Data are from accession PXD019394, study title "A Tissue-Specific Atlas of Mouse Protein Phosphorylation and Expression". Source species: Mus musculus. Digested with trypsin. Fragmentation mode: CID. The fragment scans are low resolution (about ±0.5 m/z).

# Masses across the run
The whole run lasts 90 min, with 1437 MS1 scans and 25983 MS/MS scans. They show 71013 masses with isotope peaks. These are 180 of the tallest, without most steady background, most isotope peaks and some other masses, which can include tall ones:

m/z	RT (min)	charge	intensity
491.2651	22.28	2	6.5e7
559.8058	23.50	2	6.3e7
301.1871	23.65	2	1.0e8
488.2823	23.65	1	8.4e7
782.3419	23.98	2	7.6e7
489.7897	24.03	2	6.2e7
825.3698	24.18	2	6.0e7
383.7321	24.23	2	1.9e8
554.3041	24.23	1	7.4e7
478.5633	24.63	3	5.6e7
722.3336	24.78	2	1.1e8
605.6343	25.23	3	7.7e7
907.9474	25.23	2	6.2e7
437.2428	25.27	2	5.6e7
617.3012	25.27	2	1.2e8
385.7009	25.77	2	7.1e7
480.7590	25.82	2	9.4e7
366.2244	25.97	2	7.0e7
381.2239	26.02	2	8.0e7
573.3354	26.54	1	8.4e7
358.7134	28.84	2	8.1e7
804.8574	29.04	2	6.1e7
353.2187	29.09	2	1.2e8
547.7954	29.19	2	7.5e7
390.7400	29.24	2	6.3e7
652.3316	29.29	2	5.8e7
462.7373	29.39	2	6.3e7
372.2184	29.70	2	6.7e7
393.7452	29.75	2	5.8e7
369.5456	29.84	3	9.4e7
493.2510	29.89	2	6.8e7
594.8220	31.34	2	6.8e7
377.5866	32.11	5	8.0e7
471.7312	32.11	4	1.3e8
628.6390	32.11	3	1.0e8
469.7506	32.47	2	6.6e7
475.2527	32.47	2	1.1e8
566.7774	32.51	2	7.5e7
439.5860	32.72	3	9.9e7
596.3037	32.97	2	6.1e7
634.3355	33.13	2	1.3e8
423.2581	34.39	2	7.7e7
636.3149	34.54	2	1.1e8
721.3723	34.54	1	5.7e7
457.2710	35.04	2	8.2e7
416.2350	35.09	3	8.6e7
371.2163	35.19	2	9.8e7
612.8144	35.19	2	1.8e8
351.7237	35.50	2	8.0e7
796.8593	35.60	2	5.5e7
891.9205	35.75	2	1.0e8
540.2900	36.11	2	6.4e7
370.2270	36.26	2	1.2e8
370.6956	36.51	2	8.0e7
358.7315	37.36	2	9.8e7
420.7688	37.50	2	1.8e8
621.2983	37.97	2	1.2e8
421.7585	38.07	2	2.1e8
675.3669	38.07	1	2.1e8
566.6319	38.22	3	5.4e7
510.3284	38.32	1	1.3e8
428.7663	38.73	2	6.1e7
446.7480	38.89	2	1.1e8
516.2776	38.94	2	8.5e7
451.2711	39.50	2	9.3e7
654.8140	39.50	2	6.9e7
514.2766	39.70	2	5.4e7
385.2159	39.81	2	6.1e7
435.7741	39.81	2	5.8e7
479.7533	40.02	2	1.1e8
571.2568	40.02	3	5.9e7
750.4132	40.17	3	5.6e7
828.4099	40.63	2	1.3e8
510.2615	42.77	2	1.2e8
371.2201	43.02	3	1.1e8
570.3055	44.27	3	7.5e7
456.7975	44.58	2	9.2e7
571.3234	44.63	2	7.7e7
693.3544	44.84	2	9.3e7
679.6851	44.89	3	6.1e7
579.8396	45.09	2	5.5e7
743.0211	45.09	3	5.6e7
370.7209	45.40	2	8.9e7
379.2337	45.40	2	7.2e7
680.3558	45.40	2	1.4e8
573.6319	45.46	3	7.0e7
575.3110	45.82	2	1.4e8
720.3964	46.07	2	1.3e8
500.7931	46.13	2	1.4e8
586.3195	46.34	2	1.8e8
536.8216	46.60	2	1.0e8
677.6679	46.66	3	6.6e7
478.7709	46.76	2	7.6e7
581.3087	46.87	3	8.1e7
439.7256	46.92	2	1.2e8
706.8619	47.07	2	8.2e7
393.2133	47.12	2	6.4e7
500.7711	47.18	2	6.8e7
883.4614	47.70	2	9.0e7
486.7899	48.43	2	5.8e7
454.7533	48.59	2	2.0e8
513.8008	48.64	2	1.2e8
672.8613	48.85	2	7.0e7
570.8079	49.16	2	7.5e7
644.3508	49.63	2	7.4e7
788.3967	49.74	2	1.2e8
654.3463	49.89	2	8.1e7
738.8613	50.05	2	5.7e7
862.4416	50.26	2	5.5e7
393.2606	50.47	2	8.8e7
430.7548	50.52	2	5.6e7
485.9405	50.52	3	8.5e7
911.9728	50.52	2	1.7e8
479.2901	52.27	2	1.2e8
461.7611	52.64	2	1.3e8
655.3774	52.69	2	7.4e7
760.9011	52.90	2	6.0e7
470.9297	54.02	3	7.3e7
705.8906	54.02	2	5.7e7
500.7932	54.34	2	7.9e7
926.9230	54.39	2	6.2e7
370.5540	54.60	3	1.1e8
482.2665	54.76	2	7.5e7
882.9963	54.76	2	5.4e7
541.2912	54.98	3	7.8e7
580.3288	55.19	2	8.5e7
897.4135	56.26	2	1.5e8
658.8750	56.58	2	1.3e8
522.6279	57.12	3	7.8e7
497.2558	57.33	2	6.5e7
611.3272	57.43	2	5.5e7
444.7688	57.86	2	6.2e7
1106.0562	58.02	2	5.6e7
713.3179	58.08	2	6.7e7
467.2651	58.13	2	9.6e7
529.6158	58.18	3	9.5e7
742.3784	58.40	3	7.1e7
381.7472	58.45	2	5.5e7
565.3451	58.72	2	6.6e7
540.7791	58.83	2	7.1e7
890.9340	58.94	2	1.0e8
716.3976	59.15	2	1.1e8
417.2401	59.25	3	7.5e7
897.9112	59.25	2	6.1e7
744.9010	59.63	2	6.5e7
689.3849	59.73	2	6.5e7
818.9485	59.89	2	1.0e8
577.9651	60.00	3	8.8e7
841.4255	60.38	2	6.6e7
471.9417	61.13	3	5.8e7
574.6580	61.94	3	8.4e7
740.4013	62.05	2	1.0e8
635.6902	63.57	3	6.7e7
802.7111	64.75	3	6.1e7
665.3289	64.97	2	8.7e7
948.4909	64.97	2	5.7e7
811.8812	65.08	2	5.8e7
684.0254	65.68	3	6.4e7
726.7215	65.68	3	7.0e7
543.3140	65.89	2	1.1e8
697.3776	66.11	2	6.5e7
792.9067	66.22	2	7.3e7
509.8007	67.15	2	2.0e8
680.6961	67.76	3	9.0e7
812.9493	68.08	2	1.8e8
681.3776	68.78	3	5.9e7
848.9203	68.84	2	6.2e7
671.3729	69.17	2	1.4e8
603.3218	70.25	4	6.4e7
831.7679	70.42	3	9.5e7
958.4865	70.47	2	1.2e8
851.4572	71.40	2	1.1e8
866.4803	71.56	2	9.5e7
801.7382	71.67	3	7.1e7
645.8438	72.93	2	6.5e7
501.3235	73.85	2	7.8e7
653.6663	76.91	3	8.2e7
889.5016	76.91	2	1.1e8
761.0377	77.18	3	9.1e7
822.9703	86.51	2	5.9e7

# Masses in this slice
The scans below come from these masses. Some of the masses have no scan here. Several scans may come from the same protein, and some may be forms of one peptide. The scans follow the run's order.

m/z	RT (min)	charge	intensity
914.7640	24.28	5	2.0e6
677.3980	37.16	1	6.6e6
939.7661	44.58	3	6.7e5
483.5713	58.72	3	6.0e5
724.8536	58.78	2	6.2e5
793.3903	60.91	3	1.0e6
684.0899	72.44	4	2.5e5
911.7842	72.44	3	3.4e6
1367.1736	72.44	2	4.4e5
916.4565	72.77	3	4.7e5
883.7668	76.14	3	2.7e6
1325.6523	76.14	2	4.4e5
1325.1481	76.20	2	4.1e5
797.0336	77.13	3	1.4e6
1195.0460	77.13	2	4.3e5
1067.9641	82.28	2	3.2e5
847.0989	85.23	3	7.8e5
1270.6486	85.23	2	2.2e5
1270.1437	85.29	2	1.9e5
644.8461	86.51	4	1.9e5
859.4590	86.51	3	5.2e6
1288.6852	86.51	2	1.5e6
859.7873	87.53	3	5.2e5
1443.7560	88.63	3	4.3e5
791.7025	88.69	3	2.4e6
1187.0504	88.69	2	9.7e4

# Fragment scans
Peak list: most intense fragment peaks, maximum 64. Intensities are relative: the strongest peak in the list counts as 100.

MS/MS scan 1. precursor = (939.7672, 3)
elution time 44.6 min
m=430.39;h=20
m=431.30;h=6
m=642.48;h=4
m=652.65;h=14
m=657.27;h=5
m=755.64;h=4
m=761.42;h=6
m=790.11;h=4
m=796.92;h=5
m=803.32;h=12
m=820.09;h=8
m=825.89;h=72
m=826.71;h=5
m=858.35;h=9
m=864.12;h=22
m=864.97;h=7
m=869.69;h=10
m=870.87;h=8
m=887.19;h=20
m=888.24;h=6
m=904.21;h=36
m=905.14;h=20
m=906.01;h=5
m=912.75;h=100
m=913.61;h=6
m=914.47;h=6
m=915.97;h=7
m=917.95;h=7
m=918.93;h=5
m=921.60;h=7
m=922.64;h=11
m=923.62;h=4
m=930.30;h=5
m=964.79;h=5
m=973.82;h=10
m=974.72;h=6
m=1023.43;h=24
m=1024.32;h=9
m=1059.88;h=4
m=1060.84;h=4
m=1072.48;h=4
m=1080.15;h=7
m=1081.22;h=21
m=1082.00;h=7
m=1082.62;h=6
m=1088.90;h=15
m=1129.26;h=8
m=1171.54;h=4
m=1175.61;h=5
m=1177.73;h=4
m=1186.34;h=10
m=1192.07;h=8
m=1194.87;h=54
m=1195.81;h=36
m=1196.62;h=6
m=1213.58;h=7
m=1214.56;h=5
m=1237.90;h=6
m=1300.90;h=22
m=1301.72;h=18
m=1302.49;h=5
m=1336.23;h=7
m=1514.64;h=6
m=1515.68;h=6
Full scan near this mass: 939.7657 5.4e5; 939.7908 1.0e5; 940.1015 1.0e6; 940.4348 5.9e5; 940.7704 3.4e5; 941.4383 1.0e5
What each peak is: y4 430.39, y6 642.48, y10 1175.61, y11²⁺ 652.65, y13²⁺ 803.32, y16²⁺ 973.82, y18²⁺ 1081.22, y21²⁺ 1237.90, y22³⁺ 864.12, b6 657.27, b11 1213.58, b13 1514.64, b18²⁺ 1088.90, b20²⁺ 1194.87, b22²⁺ 1300.90, b23²⁺ 1336.23, b17-NH3²⁺ or b17-H2O²⁺ 1023.43, y4 13C 431.30, b11 13C 1214.56, b13 13C 1515.68
Best match: IDDPTDSKPEDWDKPEH[Carbamidomethyl]IPDPDAK (prob. 40%); alternatively IDDPTDSKPEDWDKPE[Carbamidomethyl]HIPDPDAK (prob. 20%); alternatively IDDPTDSKPEDWDKPEHIPD[Carbamidomethyl]PDAK (prob. 5%)
These differ only in where the modification sits.

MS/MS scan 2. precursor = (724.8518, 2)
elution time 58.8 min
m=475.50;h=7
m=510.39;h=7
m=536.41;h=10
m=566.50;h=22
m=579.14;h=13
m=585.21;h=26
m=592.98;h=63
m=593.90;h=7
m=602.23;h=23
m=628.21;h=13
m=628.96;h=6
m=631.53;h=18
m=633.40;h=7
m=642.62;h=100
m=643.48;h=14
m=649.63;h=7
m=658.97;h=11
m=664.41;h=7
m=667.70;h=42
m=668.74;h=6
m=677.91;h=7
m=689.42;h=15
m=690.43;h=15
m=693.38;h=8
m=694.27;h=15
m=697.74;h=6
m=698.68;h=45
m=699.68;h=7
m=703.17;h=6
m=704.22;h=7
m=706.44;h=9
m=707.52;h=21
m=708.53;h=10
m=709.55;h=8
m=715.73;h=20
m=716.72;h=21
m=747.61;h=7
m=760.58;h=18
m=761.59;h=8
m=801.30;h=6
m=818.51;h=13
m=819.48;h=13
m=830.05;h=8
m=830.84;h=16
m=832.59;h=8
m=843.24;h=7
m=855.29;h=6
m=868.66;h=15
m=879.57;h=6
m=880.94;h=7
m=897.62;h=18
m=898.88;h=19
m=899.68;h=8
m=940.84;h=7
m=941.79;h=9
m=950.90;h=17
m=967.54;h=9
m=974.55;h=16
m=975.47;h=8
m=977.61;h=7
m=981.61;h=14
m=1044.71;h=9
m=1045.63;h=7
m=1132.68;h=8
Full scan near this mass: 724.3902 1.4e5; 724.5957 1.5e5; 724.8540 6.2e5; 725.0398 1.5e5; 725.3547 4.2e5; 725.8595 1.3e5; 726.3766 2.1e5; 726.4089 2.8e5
What each peak is: y4 475.50, y5 631.53, y6 760.58, y7 897.62, y8 1044.71, y9²⁺ 566.50, y10²⁺ 602.23, y11²⁺ 667.70, b6 689.42, b7 818.51, b8 974.55, b11²⁺ 642.62, y7-H2O 879.57, b10²⁺ or y10-H2O²⁺ 592.98, y6 13C 761.59, b8 13C 975.47, y8 13C 1045.63
Best match: DMASFHERPIVF (prob. 99%)

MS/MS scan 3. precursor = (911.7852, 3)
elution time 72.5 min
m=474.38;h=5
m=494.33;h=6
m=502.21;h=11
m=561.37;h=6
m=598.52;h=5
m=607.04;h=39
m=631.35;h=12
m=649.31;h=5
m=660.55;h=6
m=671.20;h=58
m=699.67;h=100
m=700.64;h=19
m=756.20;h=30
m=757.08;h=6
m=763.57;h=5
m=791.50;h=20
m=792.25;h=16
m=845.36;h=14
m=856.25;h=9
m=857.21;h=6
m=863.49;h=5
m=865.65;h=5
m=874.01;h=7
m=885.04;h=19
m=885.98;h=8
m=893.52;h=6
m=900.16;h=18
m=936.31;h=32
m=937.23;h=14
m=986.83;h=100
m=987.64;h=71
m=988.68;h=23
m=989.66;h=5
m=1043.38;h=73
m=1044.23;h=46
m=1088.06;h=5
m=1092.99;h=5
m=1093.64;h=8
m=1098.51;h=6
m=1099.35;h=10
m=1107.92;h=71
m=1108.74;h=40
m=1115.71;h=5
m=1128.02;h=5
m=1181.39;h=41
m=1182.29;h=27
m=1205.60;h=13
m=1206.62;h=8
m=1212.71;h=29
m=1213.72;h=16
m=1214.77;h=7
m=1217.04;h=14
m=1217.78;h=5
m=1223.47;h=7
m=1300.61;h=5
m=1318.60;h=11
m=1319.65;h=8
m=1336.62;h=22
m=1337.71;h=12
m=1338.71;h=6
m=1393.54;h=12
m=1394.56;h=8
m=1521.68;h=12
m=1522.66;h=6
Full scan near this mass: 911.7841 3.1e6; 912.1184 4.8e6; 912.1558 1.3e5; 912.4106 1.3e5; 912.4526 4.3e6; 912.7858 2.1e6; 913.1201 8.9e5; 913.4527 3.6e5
What each peak is: y4 561.37, y5 660.55, y6 791.50, y8²⁺ 494.33, y9 1115.71, y10 1212.71, y10²⁺ 607.04, y11²⁺ 671.20, y12²⁺ 699.67, y13²⁺ 756.20, y15²⁺ 856.25, y16²⁺ 936.31, y17²⁺ 986.83, y18²⁺ 1043.38, y19²⁺ 1107.92, y20²⁺ 1181.39, y21²⁺ 1217.04, b6 649.31, b8 863.49, b11 1223.47, b12 1336.62, b13 1393.54, b14 1521.68, b16²⁺ 874.01, b5-H2O 502.21, b6-H2O 631.35, b8-H2O 845.36, b11-H2O 1205.60, b12-H2O 1318.60, b11-H2O 13C 1206.62, y10 13C 1213.72, b12-H2O 13C 1319.65, b12 13C 1337.71, b13 13C 1394.56, b14 13C 1522.66
Best match: EGDAFELTC[Carbamidomethyl]EAIGKPQPVMVTWVR (prob. 99%)

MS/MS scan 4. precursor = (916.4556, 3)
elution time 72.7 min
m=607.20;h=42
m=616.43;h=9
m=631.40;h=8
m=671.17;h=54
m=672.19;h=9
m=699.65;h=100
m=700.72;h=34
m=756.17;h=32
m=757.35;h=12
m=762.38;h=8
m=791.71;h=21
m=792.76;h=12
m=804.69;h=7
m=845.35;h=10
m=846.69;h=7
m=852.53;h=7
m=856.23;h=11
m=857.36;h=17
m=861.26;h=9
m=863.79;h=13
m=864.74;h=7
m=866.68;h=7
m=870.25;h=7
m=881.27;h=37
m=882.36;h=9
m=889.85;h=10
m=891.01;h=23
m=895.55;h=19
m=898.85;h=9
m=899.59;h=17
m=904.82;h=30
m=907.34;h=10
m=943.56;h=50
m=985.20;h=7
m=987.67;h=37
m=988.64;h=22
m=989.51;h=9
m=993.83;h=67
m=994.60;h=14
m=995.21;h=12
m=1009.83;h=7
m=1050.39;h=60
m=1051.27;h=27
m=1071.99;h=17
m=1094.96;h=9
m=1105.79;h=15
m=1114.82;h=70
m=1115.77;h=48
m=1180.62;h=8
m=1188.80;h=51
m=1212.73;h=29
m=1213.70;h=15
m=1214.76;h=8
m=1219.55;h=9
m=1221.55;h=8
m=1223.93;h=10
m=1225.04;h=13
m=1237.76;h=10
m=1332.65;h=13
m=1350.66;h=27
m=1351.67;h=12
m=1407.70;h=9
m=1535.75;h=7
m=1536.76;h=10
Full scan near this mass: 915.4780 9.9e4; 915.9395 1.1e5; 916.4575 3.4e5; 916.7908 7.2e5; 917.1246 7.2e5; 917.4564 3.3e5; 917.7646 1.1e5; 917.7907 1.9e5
Relative to scan 3, the neutral mass is about 14.01 Da heavier. Recurring here: that scan's y10, y10²⁺, y11²⁺, y12²⁺, y13²⁺ and y15²⁺. Moved by the same mass, divided by the ion's charge: that scan's b12 to 1350.66, b13 to 1407.70, b14 to 1535.75, b16²⁺ to 881.27, y17²⁺ to 993.83.
What each peak is: y8 987.67, y10 1212.73, y10²⁺ 607.20, y11²⁺ 671.17, y12²⁺ 699.65, y13²⁺ 756.17, y14²⁺ 791.71, y15²⁺ 856.23, y17²⁺ 993.83, y18²⁺ 1050.39, y19²⁺ 1114.82, y21²⁺ 1223.93, b7 762.38, b12 1350.66, b13 1407.70, b14 1535.75, b16²⁺ 881.27, y19-H2O²⁺ 1105.79, b6-H2O 631.40, b11-H2O 1219.55, b12-H2O 1332.65, b22²⁺ or b11 1237.76, y8 13C 988.64, y10 13C 1213.70, b12 13C 1351.67
Best match: EGDAFELTC[Propionamide]EAIGKPQPVMVTWVR (prob. 70%)

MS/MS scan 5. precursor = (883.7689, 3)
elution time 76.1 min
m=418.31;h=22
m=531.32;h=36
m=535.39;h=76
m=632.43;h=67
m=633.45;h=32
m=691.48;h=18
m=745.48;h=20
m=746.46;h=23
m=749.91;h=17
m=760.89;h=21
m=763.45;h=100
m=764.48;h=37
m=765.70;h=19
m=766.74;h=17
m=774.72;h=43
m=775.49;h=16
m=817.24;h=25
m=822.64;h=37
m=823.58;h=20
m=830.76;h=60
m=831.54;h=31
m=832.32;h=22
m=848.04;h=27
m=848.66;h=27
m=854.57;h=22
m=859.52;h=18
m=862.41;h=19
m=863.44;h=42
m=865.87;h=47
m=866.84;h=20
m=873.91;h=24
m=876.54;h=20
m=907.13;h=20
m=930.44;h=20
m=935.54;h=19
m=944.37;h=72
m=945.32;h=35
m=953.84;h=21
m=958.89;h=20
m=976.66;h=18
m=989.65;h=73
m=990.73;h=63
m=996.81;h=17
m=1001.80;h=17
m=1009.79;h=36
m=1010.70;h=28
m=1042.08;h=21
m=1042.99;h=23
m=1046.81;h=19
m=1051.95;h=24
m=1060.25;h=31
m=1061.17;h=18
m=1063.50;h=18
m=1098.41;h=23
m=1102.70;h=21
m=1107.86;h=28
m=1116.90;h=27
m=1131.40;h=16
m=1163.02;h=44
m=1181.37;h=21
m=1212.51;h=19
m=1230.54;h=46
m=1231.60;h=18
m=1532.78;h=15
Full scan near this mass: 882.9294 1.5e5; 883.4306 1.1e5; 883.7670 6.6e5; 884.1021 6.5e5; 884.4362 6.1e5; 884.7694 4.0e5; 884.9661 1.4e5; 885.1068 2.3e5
What each peak is: y3 418.31, y4 531.32, y5 632.43, y6 763.45, y7 876.54, y8 989.65, y9 1102.70, y16²⁺ 976.66, b12²⁺ 774.72, b13²⁺ 830.76, b15²⁺ 944.37, b16²⁺ 1009.79, b17²⁺ 1060.25, b18²⁺ 1116.90, y6-H2O 745.48, y7-NH3 859.52, b18-H2O²⁺ 1107.86, y6 13C 764.48
Best match: YYENQQSDLDKYIILMTLQDR (prob. 90%)

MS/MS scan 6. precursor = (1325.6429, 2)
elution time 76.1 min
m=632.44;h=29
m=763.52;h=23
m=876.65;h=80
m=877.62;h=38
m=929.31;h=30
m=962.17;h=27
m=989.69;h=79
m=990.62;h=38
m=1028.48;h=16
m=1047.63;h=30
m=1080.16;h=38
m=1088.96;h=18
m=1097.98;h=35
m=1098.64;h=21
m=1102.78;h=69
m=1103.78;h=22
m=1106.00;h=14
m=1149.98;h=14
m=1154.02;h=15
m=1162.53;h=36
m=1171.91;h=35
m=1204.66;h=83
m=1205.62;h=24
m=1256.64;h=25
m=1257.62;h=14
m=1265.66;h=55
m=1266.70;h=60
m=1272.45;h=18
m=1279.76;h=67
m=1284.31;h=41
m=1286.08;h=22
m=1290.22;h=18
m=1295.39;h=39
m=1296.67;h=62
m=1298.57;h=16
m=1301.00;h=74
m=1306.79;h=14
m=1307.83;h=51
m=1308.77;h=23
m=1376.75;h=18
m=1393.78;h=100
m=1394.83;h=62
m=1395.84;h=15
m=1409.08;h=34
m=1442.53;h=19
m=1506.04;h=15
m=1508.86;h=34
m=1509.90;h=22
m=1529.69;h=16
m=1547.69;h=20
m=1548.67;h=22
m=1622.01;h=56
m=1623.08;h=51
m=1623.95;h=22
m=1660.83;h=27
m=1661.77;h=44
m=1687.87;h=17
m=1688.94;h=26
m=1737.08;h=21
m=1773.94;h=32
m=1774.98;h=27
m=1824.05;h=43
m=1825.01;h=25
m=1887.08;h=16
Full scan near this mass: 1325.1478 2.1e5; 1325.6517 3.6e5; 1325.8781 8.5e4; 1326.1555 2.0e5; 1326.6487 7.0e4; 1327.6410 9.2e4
What each peak is: y5 632.44, y6 763.52, y7 876.65, y8 989.69, y9 1102.78, y10 1265.66, y11 1393.78, y12 1508.86, y13 1622.01, y14 1737.08, y15 1824.05, y18²⁺ 1097.98, y19²⁺ 1162.53, b8 1028.48, b10 1256.64, b12 1547.69, b13 1660.83, b14 1773.94, b15 1887.08, b12-H2O 1529.69, y7 13C 877.62, y8 13C 990.62, y9 13C 1103.78, b10 13C 1257.62, y11 13C 1394.83, y12 13C 1509.90, b12 13C 1548.67, y13 13C 1623.08, b14 13C 1774.98, y15 13C 1825.01
Best match: YYENQQSDLDKYIILMTLQDR as its M+1 isotope (prob. 90%); alternatively YYEN[Deamidated]QQSDLDKYIILMTLQDR (prob. 5%)
The 1 Da shift has two readings: isotope or deamidation.

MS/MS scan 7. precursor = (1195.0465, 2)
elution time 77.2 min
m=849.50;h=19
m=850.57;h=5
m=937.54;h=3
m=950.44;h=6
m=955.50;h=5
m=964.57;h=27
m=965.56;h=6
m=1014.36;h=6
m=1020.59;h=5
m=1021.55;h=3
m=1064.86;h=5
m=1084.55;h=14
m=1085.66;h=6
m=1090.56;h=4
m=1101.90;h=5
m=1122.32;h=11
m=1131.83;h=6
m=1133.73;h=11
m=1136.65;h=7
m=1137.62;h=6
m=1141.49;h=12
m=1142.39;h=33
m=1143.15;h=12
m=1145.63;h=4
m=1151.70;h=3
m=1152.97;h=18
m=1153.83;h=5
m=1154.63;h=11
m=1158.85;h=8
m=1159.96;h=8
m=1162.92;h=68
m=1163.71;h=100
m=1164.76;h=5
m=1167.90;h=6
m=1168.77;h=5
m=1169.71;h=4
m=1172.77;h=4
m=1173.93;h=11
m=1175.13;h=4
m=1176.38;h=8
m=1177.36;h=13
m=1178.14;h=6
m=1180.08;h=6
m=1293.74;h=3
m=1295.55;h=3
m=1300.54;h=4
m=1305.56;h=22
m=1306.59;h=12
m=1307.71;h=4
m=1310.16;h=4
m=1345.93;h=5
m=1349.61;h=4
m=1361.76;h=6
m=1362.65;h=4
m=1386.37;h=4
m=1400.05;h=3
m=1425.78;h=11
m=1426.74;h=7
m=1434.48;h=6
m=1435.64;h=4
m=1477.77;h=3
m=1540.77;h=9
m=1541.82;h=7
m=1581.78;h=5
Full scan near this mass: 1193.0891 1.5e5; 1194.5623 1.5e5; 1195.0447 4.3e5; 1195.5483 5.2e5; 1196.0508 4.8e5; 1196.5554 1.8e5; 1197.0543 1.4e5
What each peak is: y8 955.50, y9 1084.55, y12 1425.78, y13 1540.77, b7 849.50, b11 1305.56, b13 1581.78, b19²⁺ 1122.32, y8-H2O 937.54, b8 or b16²⁺ 964.57, b7 13C 850.57, y9 13C 1085.66, b11 13C 1306.59, y12 13C 1426.74, y13 13C 1541.82
Best match: VRGEEYDDLLDEFM[Oxidation]QAVTDK (prob. 90%)

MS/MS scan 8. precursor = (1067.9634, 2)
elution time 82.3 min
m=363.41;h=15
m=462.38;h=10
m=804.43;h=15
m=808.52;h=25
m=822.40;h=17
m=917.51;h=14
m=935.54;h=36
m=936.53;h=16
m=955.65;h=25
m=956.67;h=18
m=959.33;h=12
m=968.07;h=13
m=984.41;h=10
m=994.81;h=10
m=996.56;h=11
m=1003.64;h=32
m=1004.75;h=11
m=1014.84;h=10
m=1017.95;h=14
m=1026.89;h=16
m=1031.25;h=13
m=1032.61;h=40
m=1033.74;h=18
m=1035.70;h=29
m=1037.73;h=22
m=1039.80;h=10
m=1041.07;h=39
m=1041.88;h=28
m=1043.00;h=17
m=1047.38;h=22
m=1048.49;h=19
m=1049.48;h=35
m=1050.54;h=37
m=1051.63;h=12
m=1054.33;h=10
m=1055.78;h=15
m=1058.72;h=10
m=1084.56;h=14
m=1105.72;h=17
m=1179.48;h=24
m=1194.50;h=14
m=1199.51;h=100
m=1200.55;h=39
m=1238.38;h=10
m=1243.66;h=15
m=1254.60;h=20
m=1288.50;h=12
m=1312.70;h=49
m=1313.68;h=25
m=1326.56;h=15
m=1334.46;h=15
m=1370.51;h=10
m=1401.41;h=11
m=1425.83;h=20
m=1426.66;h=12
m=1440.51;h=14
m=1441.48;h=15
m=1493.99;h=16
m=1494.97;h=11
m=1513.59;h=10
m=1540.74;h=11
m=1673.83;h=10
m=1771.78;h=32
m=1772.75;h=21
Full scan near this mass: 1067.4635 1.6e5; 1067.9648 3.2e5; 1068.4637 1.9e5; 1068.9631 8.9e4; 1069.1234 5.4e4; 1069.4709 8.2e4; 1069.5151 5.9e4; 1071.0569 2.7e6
What each peak is: y3 363.41, y4 462.38, y7 808.52, y8 955.65, y9 1084.56, y10 1199.51, y11 1312.70, y12 1425.83, y13 1540.74, b7 822.40, b8 935.54, b9 1050.54, b10 1179.48, b11 1326.56, b15 1771.78, b7-H2O 804.43, b8-H2O 917.51, b9-H2O 1032.61, p-H2O²⁺ 1058.72, b8 13C 936.53, y8 13C 956.67, b9-H2O 13C 1033.74, b9 13C 1051.63, y10 13C 1200.55, y11 13C 1313.68, y12 13C 1426.66, b15 13C 1772.75
Best match: GEEYDDLLDEFM[Oxidation]QAVTDK as its M+1 isotope (prob. 99%)

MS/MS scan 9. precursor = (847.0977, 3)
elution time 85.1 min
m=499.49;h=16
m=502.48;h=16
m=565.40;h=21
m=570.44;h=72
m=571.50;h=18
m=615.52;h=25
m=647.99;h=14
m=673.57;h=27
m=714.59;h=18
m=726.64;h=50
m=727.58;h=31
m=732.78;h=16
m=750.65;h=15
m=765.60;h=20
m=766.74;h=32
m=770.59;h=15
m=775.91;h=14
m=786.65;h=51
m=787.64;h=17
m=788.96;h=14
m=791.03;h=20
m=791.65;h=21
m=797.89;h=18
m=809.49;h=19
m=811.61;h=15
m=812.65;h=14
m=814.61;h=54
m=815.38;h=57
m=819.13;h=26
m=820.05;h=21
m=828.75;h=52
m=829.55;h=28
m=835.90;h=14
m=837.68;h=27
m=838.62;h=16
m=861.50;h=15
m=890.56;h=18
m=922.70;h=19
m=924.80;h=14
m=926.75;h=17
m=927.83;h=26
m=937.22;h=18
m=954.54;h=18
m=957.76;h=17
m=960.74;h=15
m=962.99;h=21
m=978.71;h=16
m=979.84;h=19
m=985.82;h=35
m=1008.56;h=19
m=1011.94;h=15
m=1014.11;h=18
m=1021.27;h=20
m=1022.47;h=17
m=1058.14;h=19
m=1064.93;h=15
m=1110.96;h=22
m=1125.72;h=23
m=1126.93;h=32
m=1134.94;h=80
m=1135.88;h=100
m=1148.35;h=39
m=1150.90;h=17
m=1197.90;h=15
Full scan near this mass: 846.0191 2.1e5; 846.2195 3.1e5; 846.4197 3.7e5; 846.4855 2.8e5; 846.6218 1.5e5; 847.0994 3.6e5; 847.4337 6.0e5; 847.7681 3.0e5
What each peak is: y4 499.49, y5 570.44, y7 726.64, y11 1197.90, b4 502.48, b7 814.61, b18²⁺ 985.82, b19²⁺ 1021.27, b21²⁺ 1134.94, b5 or b11²⁺ 615.52, y5 13C 571.50, y7 13C 727.58
Best match: C[Carbamidomethyl]LEVLQASDNVLENLDGVANLPR (prob. 90%)

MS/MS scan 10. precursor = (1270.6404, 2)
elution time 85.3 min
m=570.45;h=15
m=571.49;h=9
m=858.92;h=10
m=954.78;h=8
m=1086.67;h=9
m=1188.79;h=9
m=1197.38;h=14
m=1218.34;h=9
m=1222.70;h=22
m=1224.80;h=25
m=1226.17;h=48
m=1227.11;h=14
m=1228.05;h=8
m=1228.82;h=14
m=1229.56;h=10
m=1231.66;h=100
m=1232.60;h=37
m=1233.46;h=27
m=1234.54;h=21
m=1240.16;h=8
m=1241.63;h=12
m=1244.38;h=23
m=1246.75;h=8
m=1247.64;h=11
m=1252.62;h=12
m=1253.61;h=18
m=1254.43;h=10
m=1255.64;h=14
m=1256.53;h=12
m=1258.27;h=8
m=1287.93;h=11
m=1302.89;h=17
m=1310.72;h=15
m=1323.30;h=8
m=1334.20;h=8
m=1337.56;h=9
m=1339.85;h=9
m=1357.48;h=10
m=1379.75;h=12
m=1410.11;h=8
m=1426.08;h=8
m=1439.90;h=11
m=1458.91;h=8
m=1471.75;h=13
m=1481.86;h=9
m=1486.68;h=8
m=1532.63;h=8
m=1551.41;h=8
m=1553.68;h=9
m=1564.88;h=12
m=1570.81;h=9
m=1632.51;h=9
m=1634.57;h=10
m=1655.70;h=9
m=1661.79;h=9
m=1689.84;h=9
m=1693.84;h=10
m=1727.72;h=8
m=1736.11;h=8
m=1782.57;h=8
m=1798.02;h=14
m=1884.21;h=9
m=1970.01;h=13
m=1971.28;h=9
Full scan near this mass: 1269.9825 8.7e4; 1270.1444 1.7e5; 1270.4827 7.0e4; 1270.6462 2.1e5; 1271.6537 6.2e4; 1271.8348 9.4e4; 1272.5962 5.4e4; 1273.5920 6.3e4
What each peak is: y5 570.45, y12 1310.72, b11 1229.56, b13 1471.75, b18 1970.01
Best match: C[Carbamidomethyl]LEVLQASDNVLENLDGVANLPR as its M+1 isotope (prob. 70%)

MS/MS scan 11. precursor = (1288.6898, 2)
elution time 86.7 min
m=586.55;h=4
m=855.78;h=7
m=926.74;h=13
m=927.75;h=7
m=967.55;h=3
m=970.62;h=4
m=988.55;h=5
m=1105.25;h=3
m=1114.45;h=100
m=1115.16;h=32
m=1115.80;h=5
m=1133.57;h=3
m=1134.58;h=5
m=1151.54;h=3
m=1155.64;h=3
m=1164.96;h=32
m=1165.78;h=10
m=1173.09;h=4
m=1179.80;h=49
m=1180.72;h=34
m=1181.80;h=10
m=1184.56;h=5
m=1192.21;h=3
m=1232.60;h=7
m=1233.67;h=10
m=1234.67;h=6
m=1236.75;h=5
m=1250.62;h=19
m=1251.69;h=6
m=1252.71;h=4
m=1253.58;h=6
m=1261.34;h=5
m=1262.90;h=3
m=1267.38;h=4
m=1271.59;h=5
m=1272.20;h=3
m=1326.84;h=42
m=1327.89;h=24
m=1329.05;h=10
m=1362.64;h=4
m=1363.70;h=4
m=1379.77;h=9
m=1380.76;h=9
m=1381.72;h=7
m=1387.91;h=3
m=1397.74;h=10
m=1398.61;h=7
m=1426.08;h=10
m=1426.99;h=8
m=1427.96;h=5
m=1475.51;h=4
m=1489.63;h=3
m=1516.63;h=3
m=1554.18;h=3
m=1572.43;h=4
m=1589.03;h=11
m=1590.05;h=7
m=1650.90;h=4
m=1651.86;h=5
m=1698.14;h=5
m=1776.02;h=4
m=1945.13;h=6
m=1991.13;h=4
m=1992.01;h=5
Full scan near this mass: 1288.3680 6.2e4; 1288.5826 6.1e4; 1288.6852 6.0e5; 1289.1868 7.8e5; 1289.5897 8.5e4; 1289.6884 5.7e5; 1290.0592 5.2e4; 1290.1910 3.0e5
What each peak is: y6 586.55, y9 855.78, y10 926.74, y13 1179.80, y14 1326.84, y15 1426.08, y16 1589.03, y20 1945.13, y23²⁺ 1114.45, y24²⁺ 1164.96, b10 988.55, b11 1151.54, b12 1250.62, b13 1397.74, b16 1650.90, b20 1991.13, b10-H2O 970.62, b11-H2O 1133.57, b11-NH3 1134.58, b12-H2O 1232.60, b12-NH3 1233.67, b13-H2O 1379.77, y10 13C 927.75, y13 13C 1180.72, b12-NH3 13C 1234.67, b12 13C 1251.69, y14 13C 1327.89, b13 13C 1398.61, y15 13C 1426.99, y16 13C 1590.05, b16 13C 1651.86, b20 13C 1992.01
Best match: TFTPGQGNNAYVFPGVALGVIAGGIR (prob. 90%)

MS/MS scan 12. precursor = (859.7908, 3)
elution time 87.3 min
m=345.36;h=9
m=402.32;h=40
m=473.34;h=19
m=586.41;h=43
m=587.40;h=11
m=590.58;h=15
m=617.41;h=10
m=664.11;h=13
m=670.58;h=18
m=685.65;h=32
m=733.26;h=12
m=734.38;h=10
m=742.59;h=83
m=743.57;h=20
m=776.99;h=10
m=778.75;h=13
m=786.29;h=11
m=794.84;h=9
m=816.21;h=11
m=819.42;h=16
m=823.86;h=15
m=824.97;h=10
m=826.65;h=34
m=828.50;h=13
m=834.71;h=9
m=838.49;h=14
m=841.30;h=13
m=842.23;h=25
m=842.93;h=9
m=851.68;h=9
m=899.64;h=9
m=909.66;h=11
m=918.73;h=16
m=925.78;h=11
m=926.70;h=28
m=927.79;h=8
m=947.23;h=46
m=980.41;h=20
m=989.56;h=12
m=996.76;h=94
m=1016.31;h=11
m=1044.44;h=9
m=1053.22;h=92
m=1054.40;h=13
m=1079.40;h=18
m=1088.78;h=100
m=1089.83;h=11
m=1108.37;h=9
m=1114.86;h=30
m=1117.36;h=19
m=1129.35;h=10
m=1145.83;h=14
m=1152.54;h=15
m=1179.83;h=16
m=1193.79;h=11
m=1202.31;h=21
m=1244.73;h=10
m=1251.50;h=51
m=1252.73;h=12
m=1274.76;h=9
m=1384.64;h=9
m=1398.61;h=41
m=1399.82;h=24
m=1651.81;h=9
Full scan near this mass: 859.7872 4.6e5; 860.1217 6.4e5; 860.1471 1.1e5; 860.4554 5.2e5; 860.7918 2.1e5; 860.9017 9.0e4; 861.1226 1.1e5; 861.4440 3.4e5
What each peak is: y3 345.36, y4 402.32, y5 473.34, y6 586.41, y7 685.65, y8 742.59, y10 926.70, y13 1179.83, y13²⁺ 590.58, y14²⁺ 664.11, y23²⁺ 1114.86, b10 989.56, b11 1152.54, b12 1251.50, b13 1398.61, b15²⁺ 776.99, b16 1651.81, b16²⁺ 826.65, b18²⁺ 918.73, b19²⁺ 947.23, b20²⁺ 996.76, b21²⁺ 1053.22, b22²⁺ 1088.78, b23²⁺ 1117.36, b24²⁺ 1145.83, b25²⁺ 1202.31, b23-H2O²⁺ 1108.37, y10-NH3 or b18-H2O²⁺ 909.66, y6 13C 587.40, y8 13C 743.57, y10 13C 927.79
Best match: TFTPGQGNN[Deamidated]AYVFPGVALGVIAGGIR (prob. 45%); alternatively TFTPGQGN[Deamidated]NAYVFPGVALGVIAGGIR (prob. 35%); alternatively TFTPGQ[Deamidated]GNNAYVFPGVALGVIAGGIR (prob. 15%)
These differ only in where the modification sits.

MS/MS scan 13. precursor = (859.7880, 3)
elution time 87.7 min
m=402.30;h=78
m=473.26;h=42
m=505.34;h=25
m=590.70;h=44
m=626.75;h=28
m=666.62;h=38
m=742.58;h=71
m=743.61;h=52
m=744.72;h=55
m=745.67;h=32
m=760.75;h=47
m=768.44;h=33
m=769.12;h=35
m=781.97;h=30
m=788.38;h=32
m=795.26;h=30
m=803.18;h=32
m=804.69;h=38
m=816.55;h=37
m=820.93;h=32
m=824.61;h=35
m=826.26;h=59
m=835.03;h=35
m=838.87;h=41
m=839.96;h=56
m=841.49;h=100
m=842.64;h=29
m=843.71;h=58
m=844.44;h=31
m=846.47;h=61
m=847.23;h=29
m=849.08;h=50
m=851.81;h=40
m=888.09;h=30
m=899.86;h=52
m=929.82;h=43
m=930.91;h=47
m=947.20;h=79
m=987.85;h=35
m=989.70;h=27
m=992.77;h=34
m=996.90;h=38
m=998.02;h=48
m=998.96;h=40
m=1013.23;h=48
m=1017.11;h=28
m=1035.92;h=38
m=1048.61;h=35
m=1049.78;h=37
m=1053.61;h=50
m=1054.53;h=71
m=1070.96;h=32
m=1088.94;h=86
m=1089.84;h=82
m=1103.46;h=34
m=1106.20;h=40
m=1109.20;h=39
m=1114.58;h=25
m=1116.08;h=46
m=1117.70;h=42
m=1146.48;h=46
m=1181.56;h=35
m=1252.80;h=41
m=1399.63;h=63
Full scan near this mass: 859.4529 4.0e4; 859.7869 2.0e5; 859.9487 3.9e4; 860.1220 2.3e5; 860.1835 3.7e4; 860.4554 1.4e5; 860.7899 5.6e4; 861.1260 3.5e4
What each peak is: y4 402.30, y5 473.26, y8 742.58, y13²⁺ 590.70, y16²⁺ 795.26, y18²⁺ 888.09, y23²⁺ 1114.58, b10 989.70, b12²⁺ 626.75, b16²⁺ 826.26, b19²⁺ 947.20, b20²⁺ 996.90, b22²⁺ 1088.94
Best match: TFTPGQGNN[Deamidated]AYVFPGVALGVIAGGIR (prob. 45%); alternatively TFTPGQGN[Deamidated]NAYVFPGVALGVIAGGIR (prob. 10%)
These differ only in where the modification sits.

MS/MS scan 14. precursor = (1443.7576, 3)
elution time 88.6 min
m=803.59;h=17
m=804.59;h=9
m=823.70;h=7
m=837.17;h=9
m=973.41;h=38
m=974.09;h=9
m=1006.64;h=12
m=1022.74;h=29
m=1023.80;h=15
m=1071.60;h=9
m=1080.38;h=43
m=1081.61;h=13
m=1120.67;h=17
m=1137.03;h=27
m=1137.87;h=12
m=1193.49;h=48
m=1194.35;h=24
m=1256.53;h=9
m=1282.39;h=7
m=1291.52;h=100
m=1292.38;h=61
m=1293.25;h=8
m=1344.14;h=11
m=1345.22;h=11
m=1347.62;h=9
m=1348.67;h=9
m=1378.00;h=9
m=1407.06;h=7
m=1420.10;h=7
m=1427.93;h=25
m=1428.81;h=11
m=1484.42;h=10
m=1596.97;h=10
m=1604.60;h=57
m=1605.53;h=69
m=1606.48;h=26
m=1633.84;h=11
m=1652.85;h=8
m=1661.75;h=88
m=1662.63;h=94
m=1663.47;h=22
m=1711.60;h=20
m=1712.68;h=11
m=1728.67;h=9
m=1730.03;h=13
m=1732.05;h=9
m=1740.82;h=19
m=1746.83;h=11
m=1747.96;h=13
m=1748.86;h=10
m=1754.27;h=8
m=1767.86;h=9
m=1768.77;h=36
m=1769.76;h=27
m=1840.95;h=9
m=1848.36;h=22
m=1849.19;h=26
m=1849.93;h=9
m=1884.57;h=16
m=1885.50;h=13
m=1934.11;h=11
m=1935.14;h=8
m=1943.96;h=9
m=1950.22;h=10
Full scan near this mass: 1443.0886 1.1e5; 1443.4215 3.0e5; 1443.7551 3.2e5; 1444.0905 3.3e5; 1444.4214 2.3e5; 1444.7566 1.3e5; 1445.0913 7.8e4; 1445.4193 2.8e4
What each peak is: y7 803.59, y14²⁺ 837.17, y17²⁺ 973.41, y19²⁺ 1080.38, y20²⁺ 1137.03, y21²⁺ 1193.49, y23²⁺ 1291.52, y24²⁺ 1348.67, y28²⁺ 1604.60, y29²⁺ 1661.75, y30²⁺ 1711.60, y32²⁺ 1768.77, y33²⁺ 1848.36, y34³⁺ 1256.53, b10 1006.64, b11 1120.67, b15 1633.84, b16 1746.83, b35²⁺ 1950.22, y22-NH3³⁺ 823.70, y25-NH3²⁺ 1420.10, b32-H2O²⁺ 1754.27, y7 13C 804.59, b16 13C 1747.96
Best match: LALYTAC[Carbamidomethyl]GGVNPQQC[Carbamidomethyl]LPVLLDVGTN[Deamidated]NEELLRDPLYIGLK as its M+1 isotope (prob. 45%); alternatively LALYTAC[Carbamidomethyl]GGVNPQQC[Carbamidomethyl]LPVLLDVGTNN[Deamidated]EELLRDPLYIGLK as its M+1 isotope (prob. 35%)

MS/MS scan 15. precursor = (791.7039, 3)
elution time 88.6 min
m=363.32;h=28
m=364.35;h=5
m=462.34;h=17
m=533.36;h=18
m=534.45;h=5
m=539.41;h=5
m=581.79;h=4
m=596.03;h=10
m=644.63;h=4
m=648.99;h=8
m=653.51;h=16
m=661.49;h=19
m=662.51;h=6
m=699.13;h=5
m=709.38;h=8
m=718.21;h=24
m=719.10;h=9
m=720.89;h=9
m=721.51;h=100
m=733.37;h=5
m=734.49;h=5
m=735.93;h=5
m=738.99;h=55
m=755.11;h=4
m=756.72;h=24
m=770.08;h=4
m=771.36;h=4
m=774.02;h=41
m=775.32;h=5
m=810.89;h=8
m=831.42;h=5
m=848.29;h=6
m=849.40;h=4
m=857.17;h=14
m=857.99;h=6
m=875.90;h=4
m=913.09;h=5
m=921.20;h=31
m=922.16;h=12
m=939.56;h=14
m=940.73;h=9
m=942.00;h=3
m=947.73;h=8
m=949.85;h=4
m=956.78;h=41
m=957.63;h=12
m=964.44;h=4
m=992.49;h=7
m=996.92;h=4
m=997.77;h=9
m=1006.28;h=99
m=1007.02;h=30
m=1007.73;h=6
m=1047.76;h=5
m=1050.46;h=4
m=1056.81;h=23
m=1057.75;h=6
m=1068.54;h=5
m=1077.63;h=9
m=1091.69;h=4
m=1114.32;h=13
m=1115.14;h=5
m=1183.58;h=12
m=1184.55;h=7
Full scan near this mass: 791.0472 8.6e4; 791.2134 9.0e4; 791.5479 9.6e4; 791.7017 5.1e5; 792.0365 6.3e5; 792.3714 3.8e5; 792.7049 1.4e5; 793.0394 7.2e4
Compared with scan 7, this peptide measures about 15.99 Da lighter. Shifted by that mass, divided by the ion's charge: that scan's b19²⁺ to 1114.32, y8 to 939.56, y9 to 1068.54.
What each peak is: y3 363.32, y4 462.34, y5 533.36, y6 661.49, y8 939.56, y9 1068.54, y10 1183.58, y11²⁺ 648.99, b8 964.44, b9 1077.63, b9²⁺ 539.41, b10²⁺ 596.03, b11²⁺ 653.51, b12²⁺ 718.21, b14²⁺ 857.17, b15²⁺ 921.20, b16²⁺ 956.78, b17²⁺ 1006.28, b18²⁺ 1056.81, b19²⁺ 1114.32, b7-H2O 831.42, y3 13C 364.35, y5 13C 534.45, y6 13C 662.51, y8 13C 940.73, y10 13C 1184.55
Best match: VRGEEYDDLLDEFMQAVTDK (prob. 99%)

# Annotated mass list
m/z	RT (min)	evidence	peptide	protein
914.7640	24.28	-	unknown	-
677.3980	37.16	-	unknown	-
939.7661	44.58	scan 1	IDDPTDSKPEDWDKPEH[Carbamidomethyl]IPDPDAK (only a guess)	Calr, if the peptide is right
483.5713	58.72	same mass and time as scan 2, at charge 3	DMASFHERPIVF	Me3
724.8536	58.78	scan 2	DMASFHERPIVF	Me3
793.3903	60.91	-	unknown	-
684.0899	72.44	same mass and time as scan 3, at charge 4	EGDAFELTC[Carbamidomethyl]EAIGKPQPVMVTWVR	Cadm1
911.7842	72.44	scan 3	EGDAFELTC[Carbamidomethyl]EAIGKPQPVMVTWVR	Cadm1
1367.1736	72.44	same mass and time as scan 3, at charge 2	EGDAFELTC[Carbamidomethyl]EAIGKPQPVMVTWVR	Cadm1
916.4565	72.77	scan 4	EGDAFELTC[Propionamide]EAIGKPQPVMVTWVR (uncertain)	Cadm1, if the peptide is right
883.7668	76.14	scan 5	YYENQQSDLDKYIILMTLQDR	Me3
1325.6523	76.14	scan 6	YYENQQSDLDKYIILMTLQDR as its M+1 isotope	Me3
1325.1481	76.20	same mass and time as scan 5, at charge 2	YYENQQSDLDKYIILMTLQDR	Me3
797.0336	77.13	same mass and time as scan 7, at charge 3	VRGEEYDDLLDEFM[Oxidation]QAVTDK	Me3
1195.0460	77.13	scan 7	VRGEEYDDLLDEFM[Oxidation]QAVTDK	Me3
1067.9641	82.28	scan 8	GEEYDDLLDEFM[Oxidation]QAVTDK as its M+1 isotope	Me3
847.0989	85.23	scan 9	C[Carbamidomethyl]LEVLQASDNVLENLDGVANLPR	Rabggta
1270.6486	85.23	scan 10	C[Carbamidomethyl]LEVLQASDNVLENLDGVANLPR as its M+1 isotope (uncertain)	Rabggta, if the peptide is right
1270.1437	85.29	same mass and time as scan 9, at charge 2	C[Carbamidomethyl]LEVLQASDNVLENLDGVANLPR	Rabggta
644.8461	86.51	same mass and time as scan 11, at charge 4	TFTPGQGNNAYVFPGVALGVIAGGIR	Me3
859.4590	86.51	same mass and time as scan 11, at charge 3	TFTPGQGNNAYVFPGVALGVIAGGIR	Me3
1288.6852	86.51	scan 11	TFTPGQGNNAYVFPGVALGVIAGGIR	Me3
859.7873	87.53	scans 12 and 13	TFTPGQGNN[Deamidated]AYVFPGVALGVIAGGIR (only a guess)	Me3, if the peptide is right
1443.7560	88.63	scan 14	LALYTAC[Carbamidomethyl]GGVNPQQC[Carbamidomethyl]LPVLLDVGTN[Deamidated]NEELLRDPLYIGLK as its M+1 isotope (only a guess)	Me3, if the peptide is right
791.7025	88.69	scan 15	VRGEEYDDLLDEFMQAVTDK	Me3
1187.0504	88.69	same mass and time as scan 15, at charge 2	VRGEEYDDLLDEFMQAVTDK	Me3

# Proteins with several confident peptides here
- Scans 2, 5, 6, 7, 8, 11, 12 and 15: 5 peptides of NADP-dependent malic enzyme, mitochondrial (Me3, Q8BMF3). These scans cover residues 96-116, 251-270, 428-439 and 481-506 of its 604 residues. Scans 13 and 14 may belong here too.